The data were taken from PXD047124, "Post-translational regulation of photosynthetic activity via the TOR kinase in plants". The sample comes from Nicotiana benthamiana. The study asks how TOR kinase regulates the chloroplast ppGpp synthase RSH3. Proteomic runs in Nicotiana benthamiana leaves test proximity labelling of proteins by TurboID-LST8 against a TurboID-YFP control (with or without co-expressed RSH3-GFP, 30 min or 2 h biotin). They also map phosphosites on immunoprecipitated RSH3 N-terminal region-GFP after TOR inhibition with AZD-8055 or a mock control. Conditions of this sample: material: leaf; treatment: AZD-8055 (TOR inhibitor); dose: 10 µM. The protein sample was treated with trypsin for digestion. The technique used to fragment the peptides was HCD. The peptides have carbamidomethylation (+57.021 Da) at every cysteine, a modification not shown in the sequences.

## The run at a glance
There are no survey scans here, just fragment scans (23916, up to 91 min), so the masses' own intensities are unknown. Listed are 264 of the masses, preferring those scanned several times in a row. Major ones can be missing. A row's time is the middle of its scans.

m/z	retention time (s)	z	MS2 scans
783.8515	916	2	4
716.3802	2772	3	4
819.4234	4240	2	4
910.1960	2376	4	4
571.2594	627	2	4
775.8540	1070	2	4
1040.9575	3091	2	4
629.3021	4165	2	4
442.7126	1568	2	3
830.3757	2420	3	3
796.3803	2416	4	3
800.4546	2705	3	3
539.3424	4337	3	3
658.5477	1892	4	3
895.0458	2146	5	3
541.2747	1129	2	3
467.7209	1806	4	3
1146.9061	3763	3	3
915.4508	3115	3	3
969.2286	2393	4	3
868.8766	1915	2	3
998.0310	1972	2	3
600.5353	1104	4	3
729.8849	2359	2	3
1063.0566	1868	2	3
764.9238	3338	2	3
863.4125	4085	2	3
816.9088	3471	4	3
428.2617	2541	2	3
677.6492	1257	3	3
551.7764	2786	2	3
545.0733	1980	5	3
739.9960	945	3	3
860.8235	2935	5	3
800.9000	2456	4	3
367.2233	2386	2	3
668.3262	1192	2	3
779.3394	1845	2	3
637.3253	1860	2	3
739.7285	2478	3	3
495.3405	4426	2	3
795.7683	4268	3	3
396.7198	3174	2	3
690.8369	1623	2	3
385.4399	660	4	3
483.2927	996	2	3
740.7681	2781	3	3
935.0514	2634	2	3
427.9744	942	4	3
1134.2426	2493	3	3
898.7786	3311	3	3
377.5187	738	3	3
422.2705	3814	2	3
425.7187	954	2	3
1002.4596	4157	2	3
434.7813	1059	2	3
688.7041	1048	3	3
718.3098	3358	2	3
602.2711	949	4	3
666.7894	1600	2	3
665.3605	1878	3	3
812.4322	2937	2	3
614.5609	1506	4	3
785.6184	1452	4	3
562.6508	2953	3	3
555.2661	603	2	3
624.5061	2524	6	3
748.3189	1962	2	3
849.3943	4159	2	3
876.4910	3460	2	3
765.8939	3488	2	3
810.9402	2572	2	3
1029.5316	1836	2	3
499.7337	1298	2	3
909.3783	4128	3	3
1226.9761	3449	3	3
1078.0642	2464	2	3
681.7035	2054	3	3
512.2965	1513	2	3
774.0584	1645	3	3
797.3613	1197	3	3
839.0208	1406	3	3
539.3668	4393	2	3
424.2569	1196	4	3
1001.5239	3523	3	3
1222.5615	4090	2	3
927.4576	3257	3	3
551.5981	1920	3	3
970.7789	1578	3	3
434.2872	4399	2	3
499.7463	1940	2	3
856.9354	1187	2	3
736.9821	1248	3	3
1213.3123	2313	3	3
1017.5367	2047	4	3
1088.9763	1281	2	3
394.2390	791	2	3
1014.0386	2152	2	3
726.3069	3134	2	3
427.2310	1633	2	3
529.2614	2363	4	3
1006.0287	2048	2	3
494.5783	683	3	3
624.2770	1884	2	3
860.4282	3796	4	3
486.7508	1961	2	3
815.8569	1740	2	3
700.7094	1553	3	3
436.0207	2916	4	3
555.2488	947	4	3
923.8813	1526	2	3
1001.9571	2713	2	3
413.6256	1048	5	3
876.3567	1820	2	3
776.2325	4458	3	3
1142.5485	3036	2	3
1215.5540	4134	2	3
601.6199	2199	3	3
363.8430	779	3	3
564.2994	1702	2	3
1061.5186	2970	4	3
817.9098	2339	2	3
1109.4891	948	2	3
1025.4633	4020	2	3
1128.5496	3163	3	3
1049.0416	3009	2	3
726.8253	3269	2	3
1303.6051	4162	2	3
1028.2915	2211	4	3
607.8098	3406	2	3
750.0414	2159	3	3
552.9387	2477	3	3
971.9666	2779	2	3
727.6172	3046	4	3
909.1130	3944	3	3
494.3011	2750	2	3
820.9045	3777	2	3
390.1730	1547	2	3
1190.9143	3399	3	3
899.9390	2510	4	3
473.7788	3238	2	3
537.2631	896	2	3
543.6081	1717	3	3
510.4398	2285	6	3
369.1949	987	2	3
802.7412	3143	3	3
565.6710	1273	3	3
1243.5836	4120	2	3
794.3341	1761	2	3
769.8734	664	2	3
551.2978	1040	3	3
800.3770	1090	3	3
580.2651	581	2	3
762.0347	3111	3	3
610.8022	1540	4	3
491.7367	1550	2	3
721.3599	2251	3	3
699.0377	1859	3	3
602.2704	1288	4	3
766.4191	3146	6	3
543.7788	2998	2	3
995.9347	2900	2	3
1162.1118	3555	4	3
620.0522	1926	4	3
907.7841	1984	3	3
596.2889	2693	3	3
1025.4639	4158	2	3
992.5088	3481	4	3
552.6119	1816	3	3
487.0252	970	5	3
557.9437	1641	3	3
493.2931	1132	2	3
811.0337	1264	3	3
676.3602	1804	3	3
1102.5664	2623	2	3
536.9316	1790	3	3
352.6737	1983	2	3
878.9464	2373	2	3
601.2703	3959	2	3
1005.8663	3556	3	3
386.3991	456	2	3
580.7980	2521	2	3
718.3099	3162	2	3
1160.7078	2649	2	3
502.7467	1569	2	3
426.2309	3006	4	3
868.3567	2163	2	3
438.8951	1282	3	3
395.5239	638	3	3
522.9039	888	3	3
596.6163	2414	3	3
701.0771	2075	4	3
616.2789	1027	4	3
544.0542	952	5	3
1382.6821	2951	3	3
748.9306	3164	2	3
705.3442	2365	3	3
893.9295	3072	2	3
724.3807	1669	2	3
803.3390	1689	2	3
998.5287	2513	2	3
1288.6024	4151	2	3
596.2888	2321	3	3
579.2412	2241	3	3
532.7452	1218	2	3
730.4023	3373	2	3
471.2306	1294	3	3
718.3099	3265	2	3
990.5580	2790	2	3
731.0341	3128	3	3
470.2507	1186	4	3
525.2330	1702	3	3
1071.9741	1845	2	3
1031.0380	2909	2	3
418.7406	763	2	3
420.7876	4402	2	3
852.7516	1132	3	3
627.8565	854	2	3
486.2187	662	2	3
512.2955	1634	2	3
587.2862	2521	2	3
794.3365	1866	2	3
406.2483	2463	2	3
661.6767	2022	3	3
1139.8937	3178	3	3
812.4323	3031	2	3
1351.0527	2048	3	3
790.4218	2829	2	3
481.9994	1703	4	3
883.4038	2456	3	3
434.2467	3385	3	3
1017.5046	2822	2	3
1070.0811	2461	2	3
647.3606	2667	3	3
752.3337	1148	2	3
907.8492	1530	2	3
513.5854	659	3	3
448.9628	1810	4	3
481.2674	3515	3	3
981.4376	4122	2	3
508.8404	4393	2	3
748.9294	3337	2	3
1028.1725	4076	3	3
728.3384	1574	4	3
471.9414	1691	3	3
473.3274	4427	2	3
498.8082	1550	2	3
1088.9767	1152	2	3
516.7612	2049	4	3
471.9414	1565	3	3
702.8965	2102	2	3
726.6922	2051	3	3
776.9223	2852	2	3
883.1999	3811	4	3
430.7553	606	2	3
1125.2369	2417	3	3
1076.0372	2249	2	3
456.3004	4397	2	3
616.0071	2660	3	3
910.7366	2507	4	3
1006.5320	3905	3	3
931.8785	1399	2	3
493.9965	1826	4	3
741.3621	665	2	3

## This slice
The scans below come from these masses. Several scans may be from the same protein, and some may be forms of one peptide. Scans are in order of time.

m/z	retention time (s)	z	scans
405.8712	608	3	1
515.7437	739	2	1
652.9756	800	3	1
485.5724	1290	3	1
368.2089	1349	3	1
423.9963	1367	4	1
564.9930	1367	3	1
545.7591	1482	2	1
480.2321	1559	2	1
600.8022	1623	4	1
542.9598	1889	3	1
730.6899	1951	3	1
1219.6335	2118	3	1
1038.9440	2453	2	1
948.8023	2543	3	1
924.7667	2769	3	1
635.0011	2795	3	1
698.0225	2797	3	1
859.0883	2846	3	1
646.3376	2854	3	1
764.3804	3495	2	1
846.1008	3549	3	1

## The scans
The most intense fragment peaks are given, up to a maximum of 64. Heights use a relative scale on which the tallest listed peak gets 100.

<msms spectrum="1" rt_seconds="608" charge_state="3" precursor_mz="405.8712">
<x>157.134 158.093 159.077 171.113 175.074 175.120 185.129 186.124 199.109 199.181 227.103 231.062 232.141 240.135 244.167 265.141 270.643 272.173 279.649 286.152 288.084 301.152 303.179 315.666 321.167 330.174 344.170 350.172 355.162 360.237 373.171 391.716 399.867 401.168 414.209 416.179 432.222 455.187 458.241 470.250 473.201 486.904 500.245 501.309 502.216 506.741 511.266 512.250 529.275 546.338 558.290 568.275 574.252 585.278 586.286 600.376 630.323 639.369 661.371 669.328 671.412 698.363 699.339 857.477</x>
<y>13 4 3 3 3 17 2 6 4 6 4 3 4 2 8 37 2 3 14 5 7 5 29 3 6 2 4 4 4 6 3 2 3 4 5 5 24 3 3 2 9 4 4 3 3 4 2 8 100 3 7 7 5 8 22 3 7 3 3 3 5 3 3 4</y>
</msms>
Best hit: GKDDGLTPEQR [confident]
Source protein: Small EDRK-rich factor 2-like (LOC104222519, A0A1U7WCV1, Nicotiana sylvestris)
Ion assignments:
ion	m/z
y1-17	158.09
int. GL	171.11
y1	175.12
b2	186.12
int. TP	199.11
int. PE	227.10
int. DD	231.06
y4^2+	265.14
y2-17	286.15
int. DDG	288.08
b3	301.15
y2	303.18
y5^2+	315.67
b7^2+	344.17
int. PEQ	355.16
y7-18^2+	391.72
parent-18^3+	399.87
int. DDGL	401.17
y3-18	414.21
b4	416.18
y3	432.22
b5-18	455.19
b5	473.20
y9-18^2+	506.74
y4-18	511.27
y4-17	512.25
y4	529.28
a6	558.29
b6-18	568.28
b6	586.29
y5	630.32
b7-18	669.33

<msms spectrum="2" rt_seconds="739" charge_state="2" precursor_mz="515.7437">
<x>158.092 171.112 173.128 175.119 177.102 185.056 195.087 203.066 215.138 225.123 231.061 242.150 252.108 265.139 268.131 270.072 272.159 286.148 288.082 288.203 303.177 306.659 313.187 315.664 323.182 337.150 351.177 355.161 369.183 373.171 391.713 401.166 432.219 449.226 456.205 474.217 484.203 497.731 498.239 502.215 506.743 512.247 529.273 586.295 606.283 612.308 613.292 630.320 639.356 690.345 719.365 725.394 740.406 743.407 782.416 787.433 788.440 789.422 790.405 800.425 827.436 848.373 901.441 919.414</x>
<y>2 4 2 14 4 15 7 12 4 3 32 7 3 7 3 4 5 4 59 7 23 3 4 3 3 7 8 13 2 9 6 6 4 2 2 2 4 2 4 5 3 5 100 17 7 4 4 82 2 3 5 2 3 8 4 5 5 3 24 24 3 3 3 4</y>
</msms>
Relative to scan 1, the neutral mass is about 185.12 Da lighter. Recurring here: that scan's y1, y2, y3, y4, y4^2+, y5 and y5^2+. Moved by the same mass: that scan's b4 to 231.06 (b2 here), b5 to 288.08 (b3 here), b6 to 401.17 (b4 here).
Best hit: DDGLTPEQR [confident]
Source protein: Small EDRK-rich factor 2-like (LOC104222519, A0A1U7WCV1, Nicotiana sylvestris)
Ion assignments:
ion	m/z
y1-17	158.09
int. GL	171.11
y1	175.12
a2	203.07
int. LT	215.14
b2	231.06
y4^2+	265.14
b3-18	270.07
int. GLT	272.16
y2-17	286.15
b3	288.08
y2	303.18
y5-18^2+	306.66
y5^2+	315.66
int. PEQ-18	337.15
int. PEQ	355.16
a4	373.17
y7-18^2+	391.71
b4	401.17
y3	432.22
y8-18^2+	449.23
int. TPEQ	456.21
a5	474.22
b5-18	484.20
b5	502.22
parent-18^2+	506.74
y4-17	512.25
y4	529.27
y5-18	612.31
y5-17	613.29
y5	630.32
y6-18	725.39
y6	743.41
y7-18	782.42
y7	800.43

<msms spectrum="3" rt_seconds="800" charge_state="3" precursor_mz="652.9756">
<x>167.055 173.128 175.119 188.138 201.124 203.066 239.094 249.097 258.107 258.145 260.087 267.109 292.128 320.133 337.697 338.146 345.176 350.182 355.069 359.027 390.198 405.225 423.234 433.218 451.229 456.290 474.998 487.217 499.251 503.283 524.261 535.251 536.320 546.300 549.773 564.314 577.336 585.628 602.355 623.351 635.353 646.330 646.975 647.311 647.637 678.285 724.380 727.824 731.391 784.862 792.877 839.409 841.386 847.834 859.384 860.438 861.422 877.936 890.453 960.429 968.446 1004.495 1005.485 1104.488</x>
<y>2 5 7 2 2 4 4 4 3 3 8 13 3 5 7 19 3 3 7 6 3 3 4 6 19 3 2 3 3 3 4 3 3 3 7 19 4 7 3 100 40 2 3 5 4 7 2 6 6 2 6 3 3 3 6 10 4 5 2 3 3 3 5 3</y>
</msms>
Best hit: SDGIKDQDTHEEVLNEK [confident]
Source protein: peptidylprolyl isomerase (LOC104249387, A0A1U7YQ65, Nicotiana sylvestris)
Ion assignments:
ion	m/z
b2	203.07
y2-18	258.15
b3	260.09
y3	390.20
int. KDQD	487.22
y8^2+	499.25
y4	503.28
y9^2+	549.77
y5	602.36
parent-18^3+	646.98
parent-17^3+	647.31
b12^2+	678.29
b13^2+	727.82
y6	731.39
y13^2+	792.88
b15^2+	841.39
b8	859.38
y7	860.44
y15^2+	877.94
b9	960.43

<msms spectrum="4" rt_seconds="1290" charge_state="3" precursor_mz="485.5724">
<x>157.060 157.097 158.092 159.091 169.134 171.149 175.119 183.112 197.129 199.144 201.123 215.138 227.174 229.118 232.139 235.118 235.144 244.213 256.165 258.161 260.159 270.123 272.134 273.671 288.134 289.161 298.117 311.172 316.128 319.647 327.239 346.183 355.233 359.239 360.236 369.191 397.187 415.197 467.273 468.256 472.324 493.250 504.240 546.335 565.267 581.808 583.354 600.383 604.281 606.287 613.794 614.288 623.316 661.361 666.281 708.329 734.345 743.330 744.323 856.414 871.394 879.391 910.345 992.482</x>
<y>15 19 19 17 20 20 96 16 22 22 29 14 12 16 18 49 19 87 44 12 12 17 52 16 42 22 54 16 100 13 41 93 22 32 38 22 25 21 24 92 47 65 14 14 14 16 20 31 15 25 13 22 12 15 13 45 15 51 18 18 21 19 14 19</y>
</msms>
Best hit: LDPHIEEQFGGGR [confident]
Source protein: 40S ribosomal protein S8 (LOC104231794, A0A1U7WX54, Nicotiana sylvestris)
Ion assignments:
ion	m/z
y1-17	158.09
y1	175.12
a2	201.12
b2	229.12
y2	232.14
y3-17	272.13
y3	289.16
y4	346.18
y5	493.25
y10^2+	565.27
y6-17	604.28
int. PHIEE	606.29
y11^2+	613.79
int. PHIEEQ	734.35
y8	879.39
y9	992.48

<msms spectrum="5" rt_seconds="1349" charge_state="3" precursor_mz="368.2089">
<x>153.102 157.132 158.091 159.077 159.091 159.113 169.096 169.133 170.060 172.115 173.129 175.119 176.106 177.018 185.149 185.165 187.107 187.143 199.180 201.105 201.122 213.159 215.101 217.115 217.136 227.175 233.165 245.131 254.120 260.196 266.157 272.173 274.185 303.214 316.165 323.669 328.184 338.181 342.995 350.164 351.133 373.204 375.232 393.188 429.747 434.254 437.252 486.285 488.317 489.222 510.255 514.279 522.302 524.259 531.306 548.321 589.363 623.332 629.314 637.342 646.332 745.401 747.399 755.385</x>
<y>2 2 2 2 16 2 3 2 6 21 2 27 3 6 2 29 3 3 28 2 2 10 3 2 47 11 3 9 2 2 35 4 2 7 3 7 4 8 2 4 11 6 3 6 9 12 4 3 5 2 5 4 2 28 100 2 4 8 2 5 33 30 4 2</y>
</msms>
Best hit: MLIVDPMKR [confident]
Source protein: non-specific serine/threonine protein kinase (LOC104220174, A0A1U7VSF4, Nicotiana sylvestris)
Ion assignments:
ion	m/z
y1-17	158.09
y1	175.12
int. IV-28	185.17
int. VD-28	187.11
int. LI-28	199.18
int. IV	213.16
int. VD	215.10
a2	217.14
int. LI	227.18
b2	245.13
y4^2+	266.16
y2	303.21
y5^2+	323.67
int. IVD	328.18
y6^2+	373.20
y7^2+	429.75
y3	434.25
y8^2+	486.29
y4-17	514.28
y4	531.31
y5	646.33
y6	745.40

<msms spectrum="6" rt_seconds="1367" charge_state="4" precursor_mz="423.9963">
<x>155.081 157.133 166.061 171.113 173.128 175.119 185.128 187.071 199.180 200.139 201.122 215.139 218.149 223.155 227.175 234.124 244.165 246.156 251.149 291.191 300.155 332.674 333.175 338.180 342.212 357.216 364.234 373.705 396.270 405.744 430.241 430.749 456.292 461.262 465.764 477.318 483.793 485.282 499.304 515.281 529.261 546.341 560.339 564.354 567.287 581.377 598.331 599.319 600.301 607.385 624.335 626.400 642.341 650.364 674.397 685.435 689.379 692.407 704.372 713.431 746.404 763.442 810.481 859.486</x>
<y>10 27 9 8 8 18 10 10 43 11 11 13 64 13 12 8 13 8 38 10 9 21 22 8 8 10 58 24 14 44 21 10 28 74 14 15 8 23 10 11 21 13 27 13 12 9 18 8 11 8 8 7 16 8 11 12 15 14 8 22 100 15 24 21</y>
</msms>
Best hit: LIHISQAALGEVKDAK [confident]
Source protein: Histone deacetylase HDT1-like (LOC104212464, A0A1U7VDX6, Nicotiana sylvestris)
Ion assignments:
ion	m/z
int. AL-28	157.13
int. LG	171.11
int. AL	185.13
int. GE	187.07
a2	199.18
y2-18	200.14
y2-17	201.12
y2	218.15
int. IH-28	223.16
b2	227.18
int. IH	251.15
int. LGE	300.16
y3	333.18
int. HIS	338.18
b3	364.23
y7^2+	373.71
y9^2+	465.76
b4	477.32
b5-18	546.34
y5	560.34
b5	564.35
b6-18	674.40
y6	689.38
b6	692.41
y7	746.40
b7	763.44
y8	859.49

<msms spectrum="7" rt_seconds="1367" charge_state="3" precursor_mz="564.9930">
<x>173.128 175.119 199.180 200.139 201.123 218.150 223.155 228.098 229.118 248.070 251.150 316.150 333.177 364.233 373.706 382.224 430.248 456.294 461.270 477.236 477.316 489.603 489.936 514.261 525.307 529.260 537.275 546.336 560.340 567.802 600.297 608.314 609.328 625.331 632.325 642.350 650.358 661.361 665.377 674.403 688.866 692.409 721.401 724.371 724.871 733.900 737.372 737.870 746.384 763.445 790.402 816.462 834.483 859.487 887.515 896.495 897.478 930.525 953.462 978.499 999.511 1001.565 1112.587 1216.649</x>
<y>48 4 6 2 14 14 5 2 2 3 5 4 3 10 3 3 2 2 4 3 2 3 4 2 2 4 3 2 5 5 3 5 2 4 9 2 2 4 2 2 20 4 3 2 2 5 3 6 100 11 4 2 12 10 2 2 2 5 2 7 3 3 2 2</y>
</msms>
Same neutral mass as scan 6, at another charge and at about the same time. Shared peaks include that scan's b4, b6, b7, y2, y3, y5, y7^2+ and y8.
Best hit: LIHISQAALGEVKDAK [confident]
Source protein: Histone deacetylase HDT1-like (LOC104212464, A0A1U7VDX6, Nicotiana sylvestris)
Ion assignments:
ion	m/z
a2	199.18
y2-18	200.14
y2-17	201.12
y2	218.15
y3-17	316.15
y3	333.18
b3	364.23
y7^2+	373.71
b7^2+	382.22
y8^2+	430.25
y4	461.27
b4	477.32
y14^3+	489.60
y14^3+ isotope	489.94
b5-18	546.34
y5	560.34
y13^2+	665.38
b6-18	674.40
b6	692.41
y14^2+	733.90
b7	763.45
b8-18	816.46
b8	834.48
y8	859.49
y9	930.53
y10	1001.57
y11-17	1112.59
y12	1216.65

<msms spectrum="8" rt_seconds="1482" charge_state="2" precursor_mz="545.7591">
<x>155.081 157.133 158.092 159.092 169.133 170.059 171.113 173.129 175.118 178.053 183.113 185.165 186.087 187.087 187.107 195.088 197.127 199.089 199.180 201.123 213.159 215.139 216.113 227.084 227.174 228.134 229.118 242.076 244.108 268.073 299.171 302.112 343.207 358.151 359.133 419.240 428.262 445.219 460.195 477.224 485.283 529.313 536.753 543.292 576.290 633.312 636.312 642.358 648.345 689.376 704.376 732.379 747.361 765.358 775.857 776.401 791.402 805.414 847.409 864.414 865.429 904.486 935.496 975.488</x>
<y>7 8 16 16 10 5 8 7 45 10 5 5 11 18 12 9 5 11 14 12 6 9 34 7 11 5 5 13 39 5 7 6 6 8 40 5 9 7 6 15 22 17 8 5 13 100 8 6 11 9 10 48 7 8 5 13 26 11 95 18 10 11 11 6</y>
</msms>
Best hit: GWDVGVNGMR [confident]
Source protein: peptidylprolyl isomerase (LOC104249387, A0A1U7YQ65, Nicotiana sylvestris)
Ion assignments:
ion	m/z
y1-17	158.09
imm(W)	159.09
y1	175.12
a2	216.11
b2	244.11
int. WD	302.11
b3	359.13
y4-17	460.20
y4	477.22
parent-18^2+	536.75
y5	576.29
y6	633.31
y7	732.38
y8	847.41

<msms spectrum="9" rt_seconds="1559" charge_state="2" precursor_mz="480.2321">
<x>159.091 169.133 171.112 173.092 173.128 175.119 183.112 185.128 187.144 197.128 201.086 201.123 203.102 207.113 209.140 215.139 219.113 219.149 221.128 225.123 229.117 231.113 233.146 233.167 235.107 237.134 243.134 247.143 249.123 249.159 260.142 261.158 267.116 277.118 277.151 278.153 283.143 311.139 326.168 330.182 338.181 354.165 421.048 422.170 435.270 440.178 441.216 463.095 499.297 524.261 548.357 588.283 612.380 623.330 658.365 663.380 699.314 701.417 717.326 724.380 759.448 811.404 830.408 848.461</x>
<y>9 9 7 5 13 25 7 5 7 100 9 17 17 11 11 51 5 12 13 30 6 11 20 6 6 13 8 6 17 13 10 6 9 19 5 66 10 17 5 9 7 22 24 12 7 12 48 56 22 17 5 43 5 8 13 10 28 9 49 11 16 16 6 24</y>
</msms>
Best hit: ELEFYMK [probable]
Source protein: 40S ribosomal protein S8 (LOC104231794, A0A1U7WX54, Nicotiana sylvestris)
Ion assignments:
ion	m/z
a2	215.14
b2-18	225.12
b2	243.13
y2-18	260.14
y2	278.15
b3-18	354.17
int. EFY-18	422.17
int. EFY	440.18
y3	441.22
y4	588.28
y5-18	699.31
y5	717.33
y6	830.41

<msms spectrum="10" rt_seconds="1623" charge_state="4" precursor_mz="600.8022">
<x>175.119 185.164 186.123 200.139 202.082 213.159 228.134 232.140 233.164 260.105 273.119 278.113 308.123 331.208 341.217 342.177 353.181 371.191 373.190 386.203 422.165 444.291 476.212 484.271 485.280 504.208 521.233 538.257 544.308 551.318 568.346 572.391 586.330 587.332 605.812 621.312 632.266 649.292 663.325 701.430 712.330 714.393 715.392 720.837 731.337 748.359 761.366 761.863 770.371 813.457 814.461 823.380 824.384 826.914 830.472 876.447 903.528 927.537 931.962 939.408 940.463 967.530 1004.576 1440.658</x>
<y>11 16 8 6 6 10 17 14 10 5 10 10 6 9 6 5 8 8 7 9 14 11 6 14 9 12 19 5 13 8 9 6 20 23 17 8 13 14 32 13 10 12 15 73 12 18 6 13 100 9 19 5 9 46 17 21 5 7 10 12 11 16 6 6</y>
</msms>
Best hit: SGYNVQVIVDDNEHEEKLVGR [confident]
Source protein: Uncharacterized protein LOC104226503 (LOC104226503, A0A1U7WDT7, Nicotiana sylvestris)
Ion assignments:
ion	m/z
y1	175.12
int. VI-28	185.16
int. VQ-28	200.14
int. VI	213.16
int. VQ	228.13
y2	232.14
int. YN	278.11
b3	308.12
y3	331.21
int. QVI	341.22
int. NVQ	342.18
b4	422.17
y4	444.29
y8^2+	484.27
b5-17	504.21
b5	521.23
y5	572.39
y10^2+	605.81
b6-17	632.27
b6	649.29
y11^2+	663.33
y6	701.43
y12-17^2+	712.33
y12^2+	720.84
b7-17	731.34
b7	748.36
y13-18^2+	761.37
y13-17^2+	761.86
y13^2+	770.37
y14^2+	826.91
y7	830.47
y15^2+	876.45
y16-17^2+	931.96
y8	967.53
y12	1440.66

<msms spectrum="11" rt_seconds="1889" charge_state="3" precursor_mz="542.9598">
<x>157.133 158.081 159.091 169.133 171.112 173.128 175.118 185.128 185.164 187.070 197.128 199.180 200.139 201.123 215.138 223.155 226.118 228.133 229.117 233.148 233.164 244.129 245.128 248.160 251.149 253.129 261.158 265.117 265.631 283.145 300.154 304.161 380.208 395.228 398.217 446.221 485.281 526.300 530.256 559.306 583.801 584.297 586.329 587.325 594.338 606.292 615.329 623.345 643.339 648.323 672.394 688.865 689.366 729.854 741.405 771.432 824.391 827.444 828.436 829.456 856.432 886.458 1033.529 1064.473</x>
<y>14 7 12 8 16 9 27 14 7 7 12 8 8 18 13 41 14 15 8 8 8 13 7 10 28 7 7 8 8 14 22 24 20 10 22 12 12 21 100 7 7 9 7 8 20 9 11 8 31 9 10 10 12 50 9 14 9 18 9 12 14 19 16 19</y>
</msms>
Best hit: HIFPVFDKLPEER [confident]
Source protein: Apoptosis inhibitor 5-like isoform X1 (LOC104229394, A0A1U7WP33, Nicotiana sylvestris)
Ion assignments:
ion	m/z
int. PV-28	169.13
y1	175.12
int. PV	197.13
a2	223.16
int. IF-28	233.16
int. DK	244.13
int. FP	245.13
b2	251.15
int. IF	261.16
y4^2+	265.63
y2	304.16
b3-18	380.21
b3	398.22
y4	530.26
b5	594.34
y10^2+	615.33
y5	643.34
y11^2+	688.87
y11^2+ isotope	689.37
b6	741.41
y6	771.43
a7	828.44
b7	856.43
y7	886.46
y8	1033.53

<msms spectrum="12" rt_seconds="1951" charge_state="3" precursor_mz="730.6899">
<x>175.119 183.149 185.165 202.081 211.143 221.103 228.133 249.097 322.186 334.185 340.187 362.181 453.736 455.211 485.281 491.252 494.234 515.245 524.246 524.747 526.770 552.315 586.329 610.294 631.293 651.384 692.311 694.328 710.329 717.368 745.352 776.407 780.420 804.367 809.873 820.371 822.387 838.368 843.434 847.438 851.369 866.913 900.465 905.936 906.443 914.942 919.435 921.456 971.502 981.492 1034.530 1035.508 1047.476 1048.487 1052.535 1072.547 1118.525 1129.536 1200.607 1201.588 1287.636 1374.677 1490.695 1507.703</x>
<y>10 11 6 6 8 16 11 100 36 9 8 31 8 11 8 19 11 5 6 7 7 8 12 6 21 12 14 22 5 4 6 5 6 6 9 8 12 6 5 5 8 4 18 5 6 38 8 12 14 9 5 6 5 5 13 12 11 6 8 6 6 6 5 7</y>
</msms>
Best hit: [-17.0265]-QHIPLEDSSGATAGLVHGDFR [confident]
Source protein: Acyl-CoA dehydrogenase family member 10 (LOC104213400, A0A1U7VH76, Nicotiana sylvestris)
Ion assignments:
ion	m/z
y1	175.12
int. IP-28	183.15
int. IP	211.14
a2	221.10
b2	249.10
y2	322.19
a3	334.19
int. PLE	340.19
b3	362.18
int. PLED	455.21
y4	494.23
y18^3+	610.29
y5	631.29
y15^2+	745.35
y16^2+	809.87
y8	900.47
y18-18^2+	905.94
y18-18^2+ isotope	906.44
y18^2+	914.94
y9	971.50
b10	1047.48
b10 isotope	1048.49
y10	1072.55
y12	1200.61
y13	1287.64
y14	1374.68

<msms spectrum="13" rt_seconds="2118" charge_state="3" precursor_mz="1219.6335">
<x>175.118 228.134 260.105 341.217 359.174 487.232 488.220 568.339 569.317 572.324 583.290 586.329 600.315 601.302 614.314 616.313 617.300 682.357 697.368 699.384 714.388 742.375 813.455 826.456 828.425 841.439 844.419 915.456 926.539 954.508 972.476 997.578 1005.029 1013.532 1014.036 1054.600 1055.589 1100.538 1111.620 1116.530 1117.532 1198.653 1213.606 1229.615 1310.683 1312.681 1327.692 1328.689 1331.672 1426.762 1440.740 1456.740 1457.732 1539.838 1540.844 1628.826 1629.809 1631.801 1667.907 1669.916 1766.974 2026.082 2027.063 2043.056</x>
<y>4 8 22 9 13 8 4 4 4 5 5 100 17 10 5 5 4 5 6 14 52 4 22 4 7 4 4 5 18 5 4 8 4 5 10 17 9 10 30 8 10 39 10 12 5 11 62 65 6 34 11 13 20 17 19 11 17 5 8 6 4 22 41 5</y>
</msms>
Best hit: no reliable match

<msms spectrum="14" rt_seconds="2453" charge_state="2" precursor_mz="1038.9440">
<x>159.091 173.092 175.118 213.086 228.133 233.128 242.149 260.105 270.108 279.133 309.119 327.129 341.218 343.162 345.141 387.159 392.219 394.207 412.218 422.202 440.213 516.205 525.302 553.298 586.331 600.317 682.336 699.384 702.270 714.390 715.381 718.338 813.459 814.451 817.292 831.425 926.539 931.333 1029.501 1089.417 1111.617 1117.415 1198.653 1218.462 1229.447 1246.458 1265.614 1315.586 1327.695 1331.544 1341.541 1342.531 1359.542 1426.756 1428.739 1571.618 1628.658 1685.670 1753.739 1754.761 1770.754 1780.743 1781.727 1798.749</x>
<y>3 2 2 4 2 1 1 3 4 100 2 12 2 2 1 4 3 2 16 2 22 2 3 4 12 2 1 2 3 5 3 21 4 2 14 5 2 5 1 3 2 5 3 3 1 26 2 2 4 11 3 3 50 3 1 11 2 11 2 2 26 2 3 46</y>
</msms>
Best hit: RDDEGEDNWELPDGGLPY [confident]
Source protein: Uncharacterized protein LOC104226503 (LOC104226503, A0A1U7WDT7, Nicotiana sylvestris)
Ion assignments:
ion	m/z
imm(W)	159.09
int. PD	213.09
int. GGL	228.13
int. PDG	270.11
y2	279.13
int. PDGG	327.13
int. DGGL	343.16
b3	387.16
y3	392.22
int. PDGGL	440.21
b4	516.21
b6	702.27
y7	718.34
b7	817.29
y8	831.43
b8	931.33
a9	1089.42
b9	1117.42
a10	1218.46
b10-17	1229.45
b10	1246.46
a11	1331.54
b11-18	1341.54
b11-17	1342.53
b11	1359.54
b13	1571.62
b14	1628.66
b15	1685.67
a16	1770.75
b16-18	1780.74
b16-17	1781.73
b16	1798.75

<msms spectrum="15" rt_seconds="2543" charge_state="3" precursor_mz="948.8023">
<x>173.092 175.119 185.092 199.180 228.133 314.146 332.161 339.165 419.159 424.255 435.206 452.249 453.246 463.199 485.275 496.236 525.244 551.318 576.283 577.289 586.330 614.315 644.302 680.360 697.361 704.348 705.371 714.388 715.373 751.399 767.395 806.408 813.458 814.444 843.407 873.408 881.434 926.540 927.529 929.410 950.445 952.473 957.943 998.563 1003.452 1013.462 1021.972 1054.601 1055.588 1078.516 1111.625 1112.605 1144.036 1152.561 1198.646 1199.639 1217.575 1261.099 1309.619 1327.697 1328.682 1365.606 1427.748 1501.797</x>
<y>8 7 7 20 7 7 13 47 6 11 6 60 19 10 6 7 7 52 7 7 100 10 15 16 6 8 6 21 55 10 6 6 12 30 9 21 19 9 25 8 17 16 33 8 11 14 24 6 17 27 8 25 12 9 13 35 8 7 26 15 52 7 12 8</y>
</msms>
Best hit: IIPSFMLQGGDFTLGDGRGGESIYGEK [probable]
Source protein: Peptidyl-prolyl cis-trans isomerase (LOC104233755, A0A1U7X022, Nicotiana sylvestris)
Ion assignments:
ion	m/z
a2	199.18
y4	496.24
y16^2+	843.41
y25^3+	873.41
y19^2+	957.94
y20-17^2+	1013.46
y20^2+	1021.97
y21^2+	1078.52
y22^2+	1144.04
y11	1152.56
y23^2+	1217.58
y24^2+	1261.10
y25^2+	1309.62

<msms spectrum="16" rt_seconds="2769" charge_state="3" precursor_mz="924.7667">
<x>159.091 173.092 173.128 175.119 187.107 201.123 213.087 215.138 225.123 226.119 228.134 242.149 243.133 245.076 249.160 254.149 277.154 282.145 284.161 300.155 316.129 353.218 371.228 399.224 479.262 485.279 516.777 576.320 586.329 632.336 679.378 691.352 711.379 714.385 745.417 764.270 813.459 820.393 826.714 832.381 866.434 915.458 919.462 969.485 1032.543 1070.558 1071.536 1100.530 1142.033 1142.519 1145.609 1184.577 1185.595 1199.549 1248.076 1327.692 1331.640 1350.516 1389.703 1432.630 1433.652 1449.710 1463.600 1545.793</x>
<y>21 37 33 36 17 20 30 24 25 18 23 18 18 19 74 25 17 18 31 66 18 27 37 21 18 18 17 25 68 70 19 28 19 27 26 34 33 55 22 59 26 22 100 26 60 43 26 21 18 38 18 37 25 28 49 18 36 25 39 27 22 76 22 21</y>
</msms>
Best hit: YLPDGSYEDWGVDELIVEDSWKR picked at isotope +1 [confident]
Source protein: DNA-directed RNA polymerases II and V subunit 6B-like (LOC104215280, A0A1U7V586, Nicotiana sylvestris)
Ion assignments:
ion	m/z
imm(W)	159.09
y1	175.12
a2	249.16
b2	277.15
y8^2+	516.78
y4	576.32
y5	691.35
y6	820.39
y21^3+	832.38
y14^2+	866.43
y7	919.46
y8	1032.54
y19^2+	1142.03
y20^2+	1199.55
y21^2+	1248.08
y11	1389.70
y13	1545.79

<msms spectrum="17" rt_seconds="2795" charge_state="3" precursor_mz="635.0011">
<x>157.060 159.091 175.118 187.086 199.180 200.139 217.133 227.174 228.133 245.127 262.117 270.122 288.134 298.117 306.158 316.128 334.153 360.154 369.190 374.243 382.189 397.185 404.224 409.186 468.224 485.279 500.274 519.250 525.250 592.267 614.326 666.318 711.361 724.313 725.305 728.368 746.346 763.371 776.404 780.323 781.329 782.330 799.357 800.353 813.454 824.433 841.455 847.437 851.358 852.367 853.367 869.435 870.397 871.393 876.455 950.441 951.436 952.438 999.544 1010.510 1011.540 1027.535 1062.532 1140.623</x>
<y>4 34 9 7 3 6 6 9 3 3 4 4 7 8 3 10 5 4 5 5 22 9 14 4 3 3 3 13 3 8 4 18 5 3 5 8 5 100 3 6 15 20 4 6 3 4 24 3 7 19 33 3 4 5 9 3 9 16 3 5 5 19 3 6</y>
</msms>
Best hit: KEGLWNLWIPFDSAAR [confident]
Source protein: Acyl-CoA dehydrogenase family member 10 (LOC104213400, A0A1U7VH76, Nicotiana sylvestris)
Ion assignments:
ion	m/z
imm(W)	159.09
y1	175.12
int. NL-28	200.14
int. PF-28	217.13
int. NL	228.13
int. PF	245.13
int. PFD	360.15
y7^2+	382.19
y4	404.22
y5	519.25
b5	614.33
y6	666.32
b6	728.37
y7-17	746.35
y7	763.37
a7	813.45
b7-17	824.43
b7	841.46
y8	876.46
a8	999.54
b8-17	1010.51
b8	1027.54
y9	1062.53
b9	1140.62

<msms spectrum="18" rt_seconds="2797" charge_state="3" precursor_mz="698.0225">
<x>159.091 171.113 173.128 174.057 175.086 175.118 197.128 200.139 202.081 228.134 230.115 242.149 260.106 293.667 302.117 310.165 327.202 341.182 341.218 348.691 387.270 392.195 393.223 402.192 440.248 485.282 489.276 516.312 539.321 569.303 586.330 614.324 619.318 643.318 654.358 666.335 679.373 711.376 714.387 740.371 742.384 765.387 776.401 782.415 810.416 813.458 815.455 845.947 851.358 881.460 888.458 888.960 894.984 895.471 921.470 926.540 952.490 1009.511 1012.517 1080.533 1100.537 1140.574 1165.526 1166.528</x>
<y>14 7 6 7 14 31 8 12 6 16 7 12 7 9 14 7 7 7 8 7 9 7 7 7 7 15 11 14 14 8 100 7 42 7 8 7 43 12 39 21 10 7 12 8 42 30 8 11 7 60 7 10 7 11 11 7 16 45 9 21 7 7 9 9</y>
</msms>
Best hit: VSGPVVVADGMAGAAMYELVR [confident]
Source protein: V-type proton ATPase catalytic subunit A (LOC104219046, A0A1U7W155, Nicotiana sylvestris)
Ion assignments:
ion	m/z
y1	175.12
int. GMA	260.11
b4	341.18
y3	387.27
b5	440.25
y4	516.31
b6	539.32
y5	679.37
y6	810.42
b10	881.46
y8	952.49
y9	1009.51
b11	1012.52
y10	1080.53
b13	1140.57

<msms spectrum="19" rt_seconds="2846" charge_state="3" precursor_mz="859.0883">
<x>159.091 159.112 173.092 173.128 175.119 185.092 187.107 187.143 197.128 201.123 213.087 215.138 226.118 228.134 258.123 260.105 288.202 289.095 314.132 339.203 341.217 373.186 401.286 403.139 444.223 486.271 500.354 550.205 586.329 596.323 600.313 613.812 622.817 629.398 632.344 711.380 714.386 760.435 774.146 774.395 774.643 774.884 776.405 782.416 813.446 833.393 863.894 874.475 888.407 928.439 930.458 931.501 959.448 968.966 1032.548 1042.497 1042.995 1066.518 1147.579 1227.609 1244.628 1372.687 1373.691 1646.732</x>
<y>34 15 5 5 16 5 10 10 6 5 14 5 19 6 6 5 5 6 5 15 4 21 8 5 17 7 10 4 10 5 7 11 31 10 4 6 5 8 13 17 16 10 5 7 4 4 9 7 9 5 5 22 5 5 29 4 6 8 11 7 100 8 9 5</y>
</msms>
Best hit: SVWAPQIFNCGAPDTGNMEVLLR [confident]
Source protein: Acyl-CoA dehydrogenase family member 10 (LOC104213400, A0A1U7VH76, Nicotiana sylvestris)
Ion assignments:
ion	m/z
imm(W)	159.09
a2	159.11
y1	175.12
int. PD-28	185.09
b2	187.11
int. PD	213.09
int. PQ	226.12
int. WA	258.12
y2	288.20
int. CGA	289.10
int. PDT	314.13
int. PQI	339.20
b3	373.19
y3	401.29
int. NCGA	403.14
b4	444.22
int. PQIF	486.27
y4	500.35
int. PQIFN	600.31
y11-18^2+	613.81
y11^2+	622.82
y5	629.40
y6	760.44
b7	782.42
y7	874.48
y16-18^2+	888.41
y8	931.50
y9	1032.55
y19^2+	1066.52
y10	1147.58
y11-17	1227.61
y11	1244.63
y13	1372.69
y13 isotope	1373.69

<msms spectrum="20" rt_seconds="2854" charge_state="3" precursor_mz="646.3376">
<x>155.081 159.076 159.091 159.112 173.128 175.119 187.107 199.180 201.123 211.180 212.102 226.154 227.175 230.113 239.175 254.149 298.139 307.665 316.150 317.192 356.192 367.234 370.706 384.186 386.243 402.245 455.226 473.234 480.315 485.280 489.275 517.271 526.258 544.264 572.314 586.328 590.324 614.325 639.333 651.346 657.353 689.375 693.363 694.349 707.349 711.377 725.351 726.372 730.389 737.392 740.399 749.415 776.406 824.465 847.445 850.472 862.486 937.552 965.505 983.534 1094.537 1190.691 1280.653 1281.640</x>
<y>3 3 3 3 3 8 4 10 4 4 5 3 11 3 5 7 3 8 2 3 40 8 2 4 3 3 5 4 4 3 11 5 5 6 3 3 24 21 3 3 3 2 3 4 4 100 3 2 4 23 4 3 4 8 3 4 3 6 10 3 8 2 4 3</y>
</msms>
Best hit: ASAATAAISVEDLFTSLNR [confident]
Source protein: Signal recognition particle subunit SRP72 (LOC107818904, A0A1S4CH48, Nicotiana tabacum)
Ion assignments:
ion	m/z
b2	159.08
y1	175.12
b3-18	212.10
b3	230.11
int. SVE-18	298.14
int. SVE	316.15
b5-18	384.19
y3	402.25
b6-18	455.23
b6	473.23
y4	489.28
b7-18	526.26
b7	544.26
y5-18	572.31
y5	590.32
b8	657.35
b9-18	726.37
y6	737.39
y7	850.47
y8	965.51
y9	1094.54
y11	1280.65

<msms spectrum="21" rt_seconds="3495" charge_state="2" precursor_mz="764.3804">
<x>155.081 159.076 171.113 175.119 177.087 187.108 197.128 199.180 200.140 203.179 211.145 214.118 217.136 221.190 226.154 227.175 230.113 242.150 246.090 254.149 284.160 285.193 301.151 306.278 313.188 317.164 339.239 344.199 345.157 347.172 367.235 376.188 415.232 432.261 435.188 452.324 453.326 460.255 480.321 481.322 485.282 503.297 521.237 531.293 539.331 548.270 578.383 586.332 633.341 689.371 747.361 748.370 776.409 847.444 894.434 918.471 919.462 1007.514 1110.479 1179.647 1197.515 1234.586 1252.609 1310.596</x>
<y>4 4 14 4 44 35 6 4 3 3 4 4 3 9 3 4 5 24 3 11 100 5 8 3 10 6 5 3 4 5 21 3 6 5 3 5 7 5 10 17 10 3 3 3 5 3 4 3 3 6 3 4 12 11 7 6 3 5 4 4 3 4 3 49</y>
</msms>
Best hit: GLAAFATDFLMGGVSA [confident]
Source protein: ADP/ATP translocase (LOC104213124, A0A1U7VG88, Nicotiana sylvestris)
Ion assignments:
ion	m/z
y2-18	159.08
b2	171.11
y2	177.09
int. GGV	214.12
b3	242.15
int. MGG	246.09
a4	285.19
int. GGVS	301.15
b4	313.19
int. MGGV	345.16
int. DFL	376.19
a5	432.26
int. FATD	435.19
b5	460.26
a6	503.30
y6	521.24
b6	531.29
b8	747.36
b9	894.43
b10	1007.51
b13-18	1234.59
b13	1252.61

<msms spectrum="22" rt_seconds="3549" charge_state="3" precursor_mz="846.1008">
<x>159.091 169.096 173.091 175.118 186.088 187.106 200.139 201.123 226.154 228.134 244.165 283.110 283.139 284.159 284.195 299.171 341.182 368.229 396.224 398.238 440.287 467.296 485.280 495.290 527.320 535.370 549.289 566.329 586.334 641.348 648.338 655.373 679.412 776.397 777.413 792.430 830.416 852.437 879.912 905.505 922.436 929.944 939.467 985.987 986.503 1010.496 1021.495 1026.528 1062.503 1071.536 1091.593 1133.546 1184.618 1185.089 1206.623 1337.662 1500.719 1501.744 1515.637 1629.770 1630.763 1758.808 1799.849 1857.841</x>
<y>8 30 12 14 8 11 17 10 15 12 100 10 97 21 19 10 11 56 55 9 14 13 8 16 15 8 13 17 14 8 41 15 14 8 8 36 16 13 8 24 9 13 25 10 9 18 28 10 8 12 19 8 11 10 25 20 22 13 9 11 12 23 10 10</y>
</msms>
Best hit: no peptide assigned

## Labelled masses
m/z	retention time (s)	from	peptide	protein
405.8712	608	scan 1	GKDDGLTPEQR	Small EDRK-rich factor 2-like (A0A1U7WCV1)
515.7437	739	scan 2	DDGLTPEQR	Small EDRK-rich factor 2-like (A0A1U7WCV1)
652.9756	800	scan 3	SDGIKDQDTHEEVLNEK	peptidylprolyl isomerase (A0A1U7YQ65)
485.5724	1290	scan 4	LDPHIEEQFGGGR	40S ribosomal protein S8 (A0A1U7WX54)
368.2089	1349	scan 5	MLIVDPMKR	non-specific serine/threonine protein kinase (A0A1U7VSF4)
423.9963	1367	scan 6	LIHISQAALGEVKDAK	Histone deacetylase HDT1-like (A0A1U7VDX6)
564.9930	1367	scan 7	LIHISQAALGEVKDAK	Histone deacetylase HDT1-like (A0A1U7VDX6)
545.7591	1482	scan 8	GWDVGVNGMR	peptidylprolyl isomerase (A0A1U7YQ65)
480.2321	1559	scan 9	ELEFYMK	40S ribosomal protein S8 (A0A1U7WX54)
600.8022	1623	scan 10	SGYNVQVIVDDNEHEEKLVGR	Uncharacterized protein LOC104226503 (A0A1U7WDT7)
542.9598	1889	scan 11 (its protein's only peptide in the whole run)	HIFPVFDKLPEER	Apoptosis inhibitor 5-like isoform X1 (A0A1U7WP33) (rests on one peptide)
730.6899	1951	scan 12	[-17.0265]-QHIPLEDSSGATAGLVHGDFR	Acyl-CoA dehydrogenase family member 10 (A0A1U7VH76)
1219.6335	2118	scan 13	unassigned	-
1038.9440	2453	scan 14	RDDEGEDNWELPDGGLPY	Uncharacterized protein LOC104226503 (A0A1U7WDT7)
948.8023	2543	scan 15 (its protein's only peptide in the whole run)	IIPSFMLQGGDFTLGDGRGGESIYGEK	Peptidyl-prolyl cis-trans isomerase (A0A1U7X022) (rests on one peptide)
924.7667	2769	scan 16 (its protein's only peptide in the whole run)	YLPDGSYEDWGVDELIVEDSWKR picked at isotope +1	DNA-directed RNA polymerases II and V subunit 6B-like (A0A1U7V586) (rests on one peptide)
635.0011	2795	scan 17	KEGLWNLWIPFDSAAR	Acyl-CoA dehydrogenase family member 10 (A0A1U7VH76)
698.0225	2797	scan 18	VSGPVVVADGMAGAAMYELVR	V-type proton ATPase catalytic subunit A (A0A1U7W155)
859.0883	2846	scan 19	SVWAPQIFNCGAPDTGNMEVLLR	Acyl-CoA dehydrogenase family member 10 (A0A1U7VH76)
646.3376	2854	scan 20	ASAATAAISVEDLFTSLNR	Signal recognition particle subunit SRP72 (A0A1S4CH48)
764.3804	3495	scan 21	GLAAFATDFLMGGVSA	ADP/ATP translocase (A0A1U7VG88)
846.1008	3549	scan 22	unassigned	-

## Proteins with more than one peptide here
- Scans 1 and 2: 2 peptides of Small EDRK-rich factor 2-like (LOC104222519, A0A1U7WCV1, Nicotiana sylvestris). These scans cover residues 24-34 of its 66 residues.
- Scans 3 and 8: 2 peptides of peptidylprolyl isomerase (LOC104249387, A0A1U7YQ65, Nicotiana sylvestris). These scans cover residues 237-253 and 452-461 of its 501 residues.
- Scans 4 and 9: 2 peptides of 40S ribosomal protein S8 (LOC104231794, A0A1U7WX54, Nicotiana sylvestris). These scans cover residues 167-179 and 203-209 of its 224 residues.
- Scans 10 and 14: 2 peptides of Uncharacterized protein LOC104226503 (LOC104226503, A0A1U7WDT7, Nicotiana sylvestris). These scans cover residues 76-96 and 156-173 of its 173 residues.
- Scans 12, 17 and 19: 3 peptides of Acyl-CoA dehydrogenase family member 10 (LOC104213400, A0A1U7VH76, Nicotiana sylvestris). These scans cover residues 213-233, 452-467 and 507-529 of its 820 residues.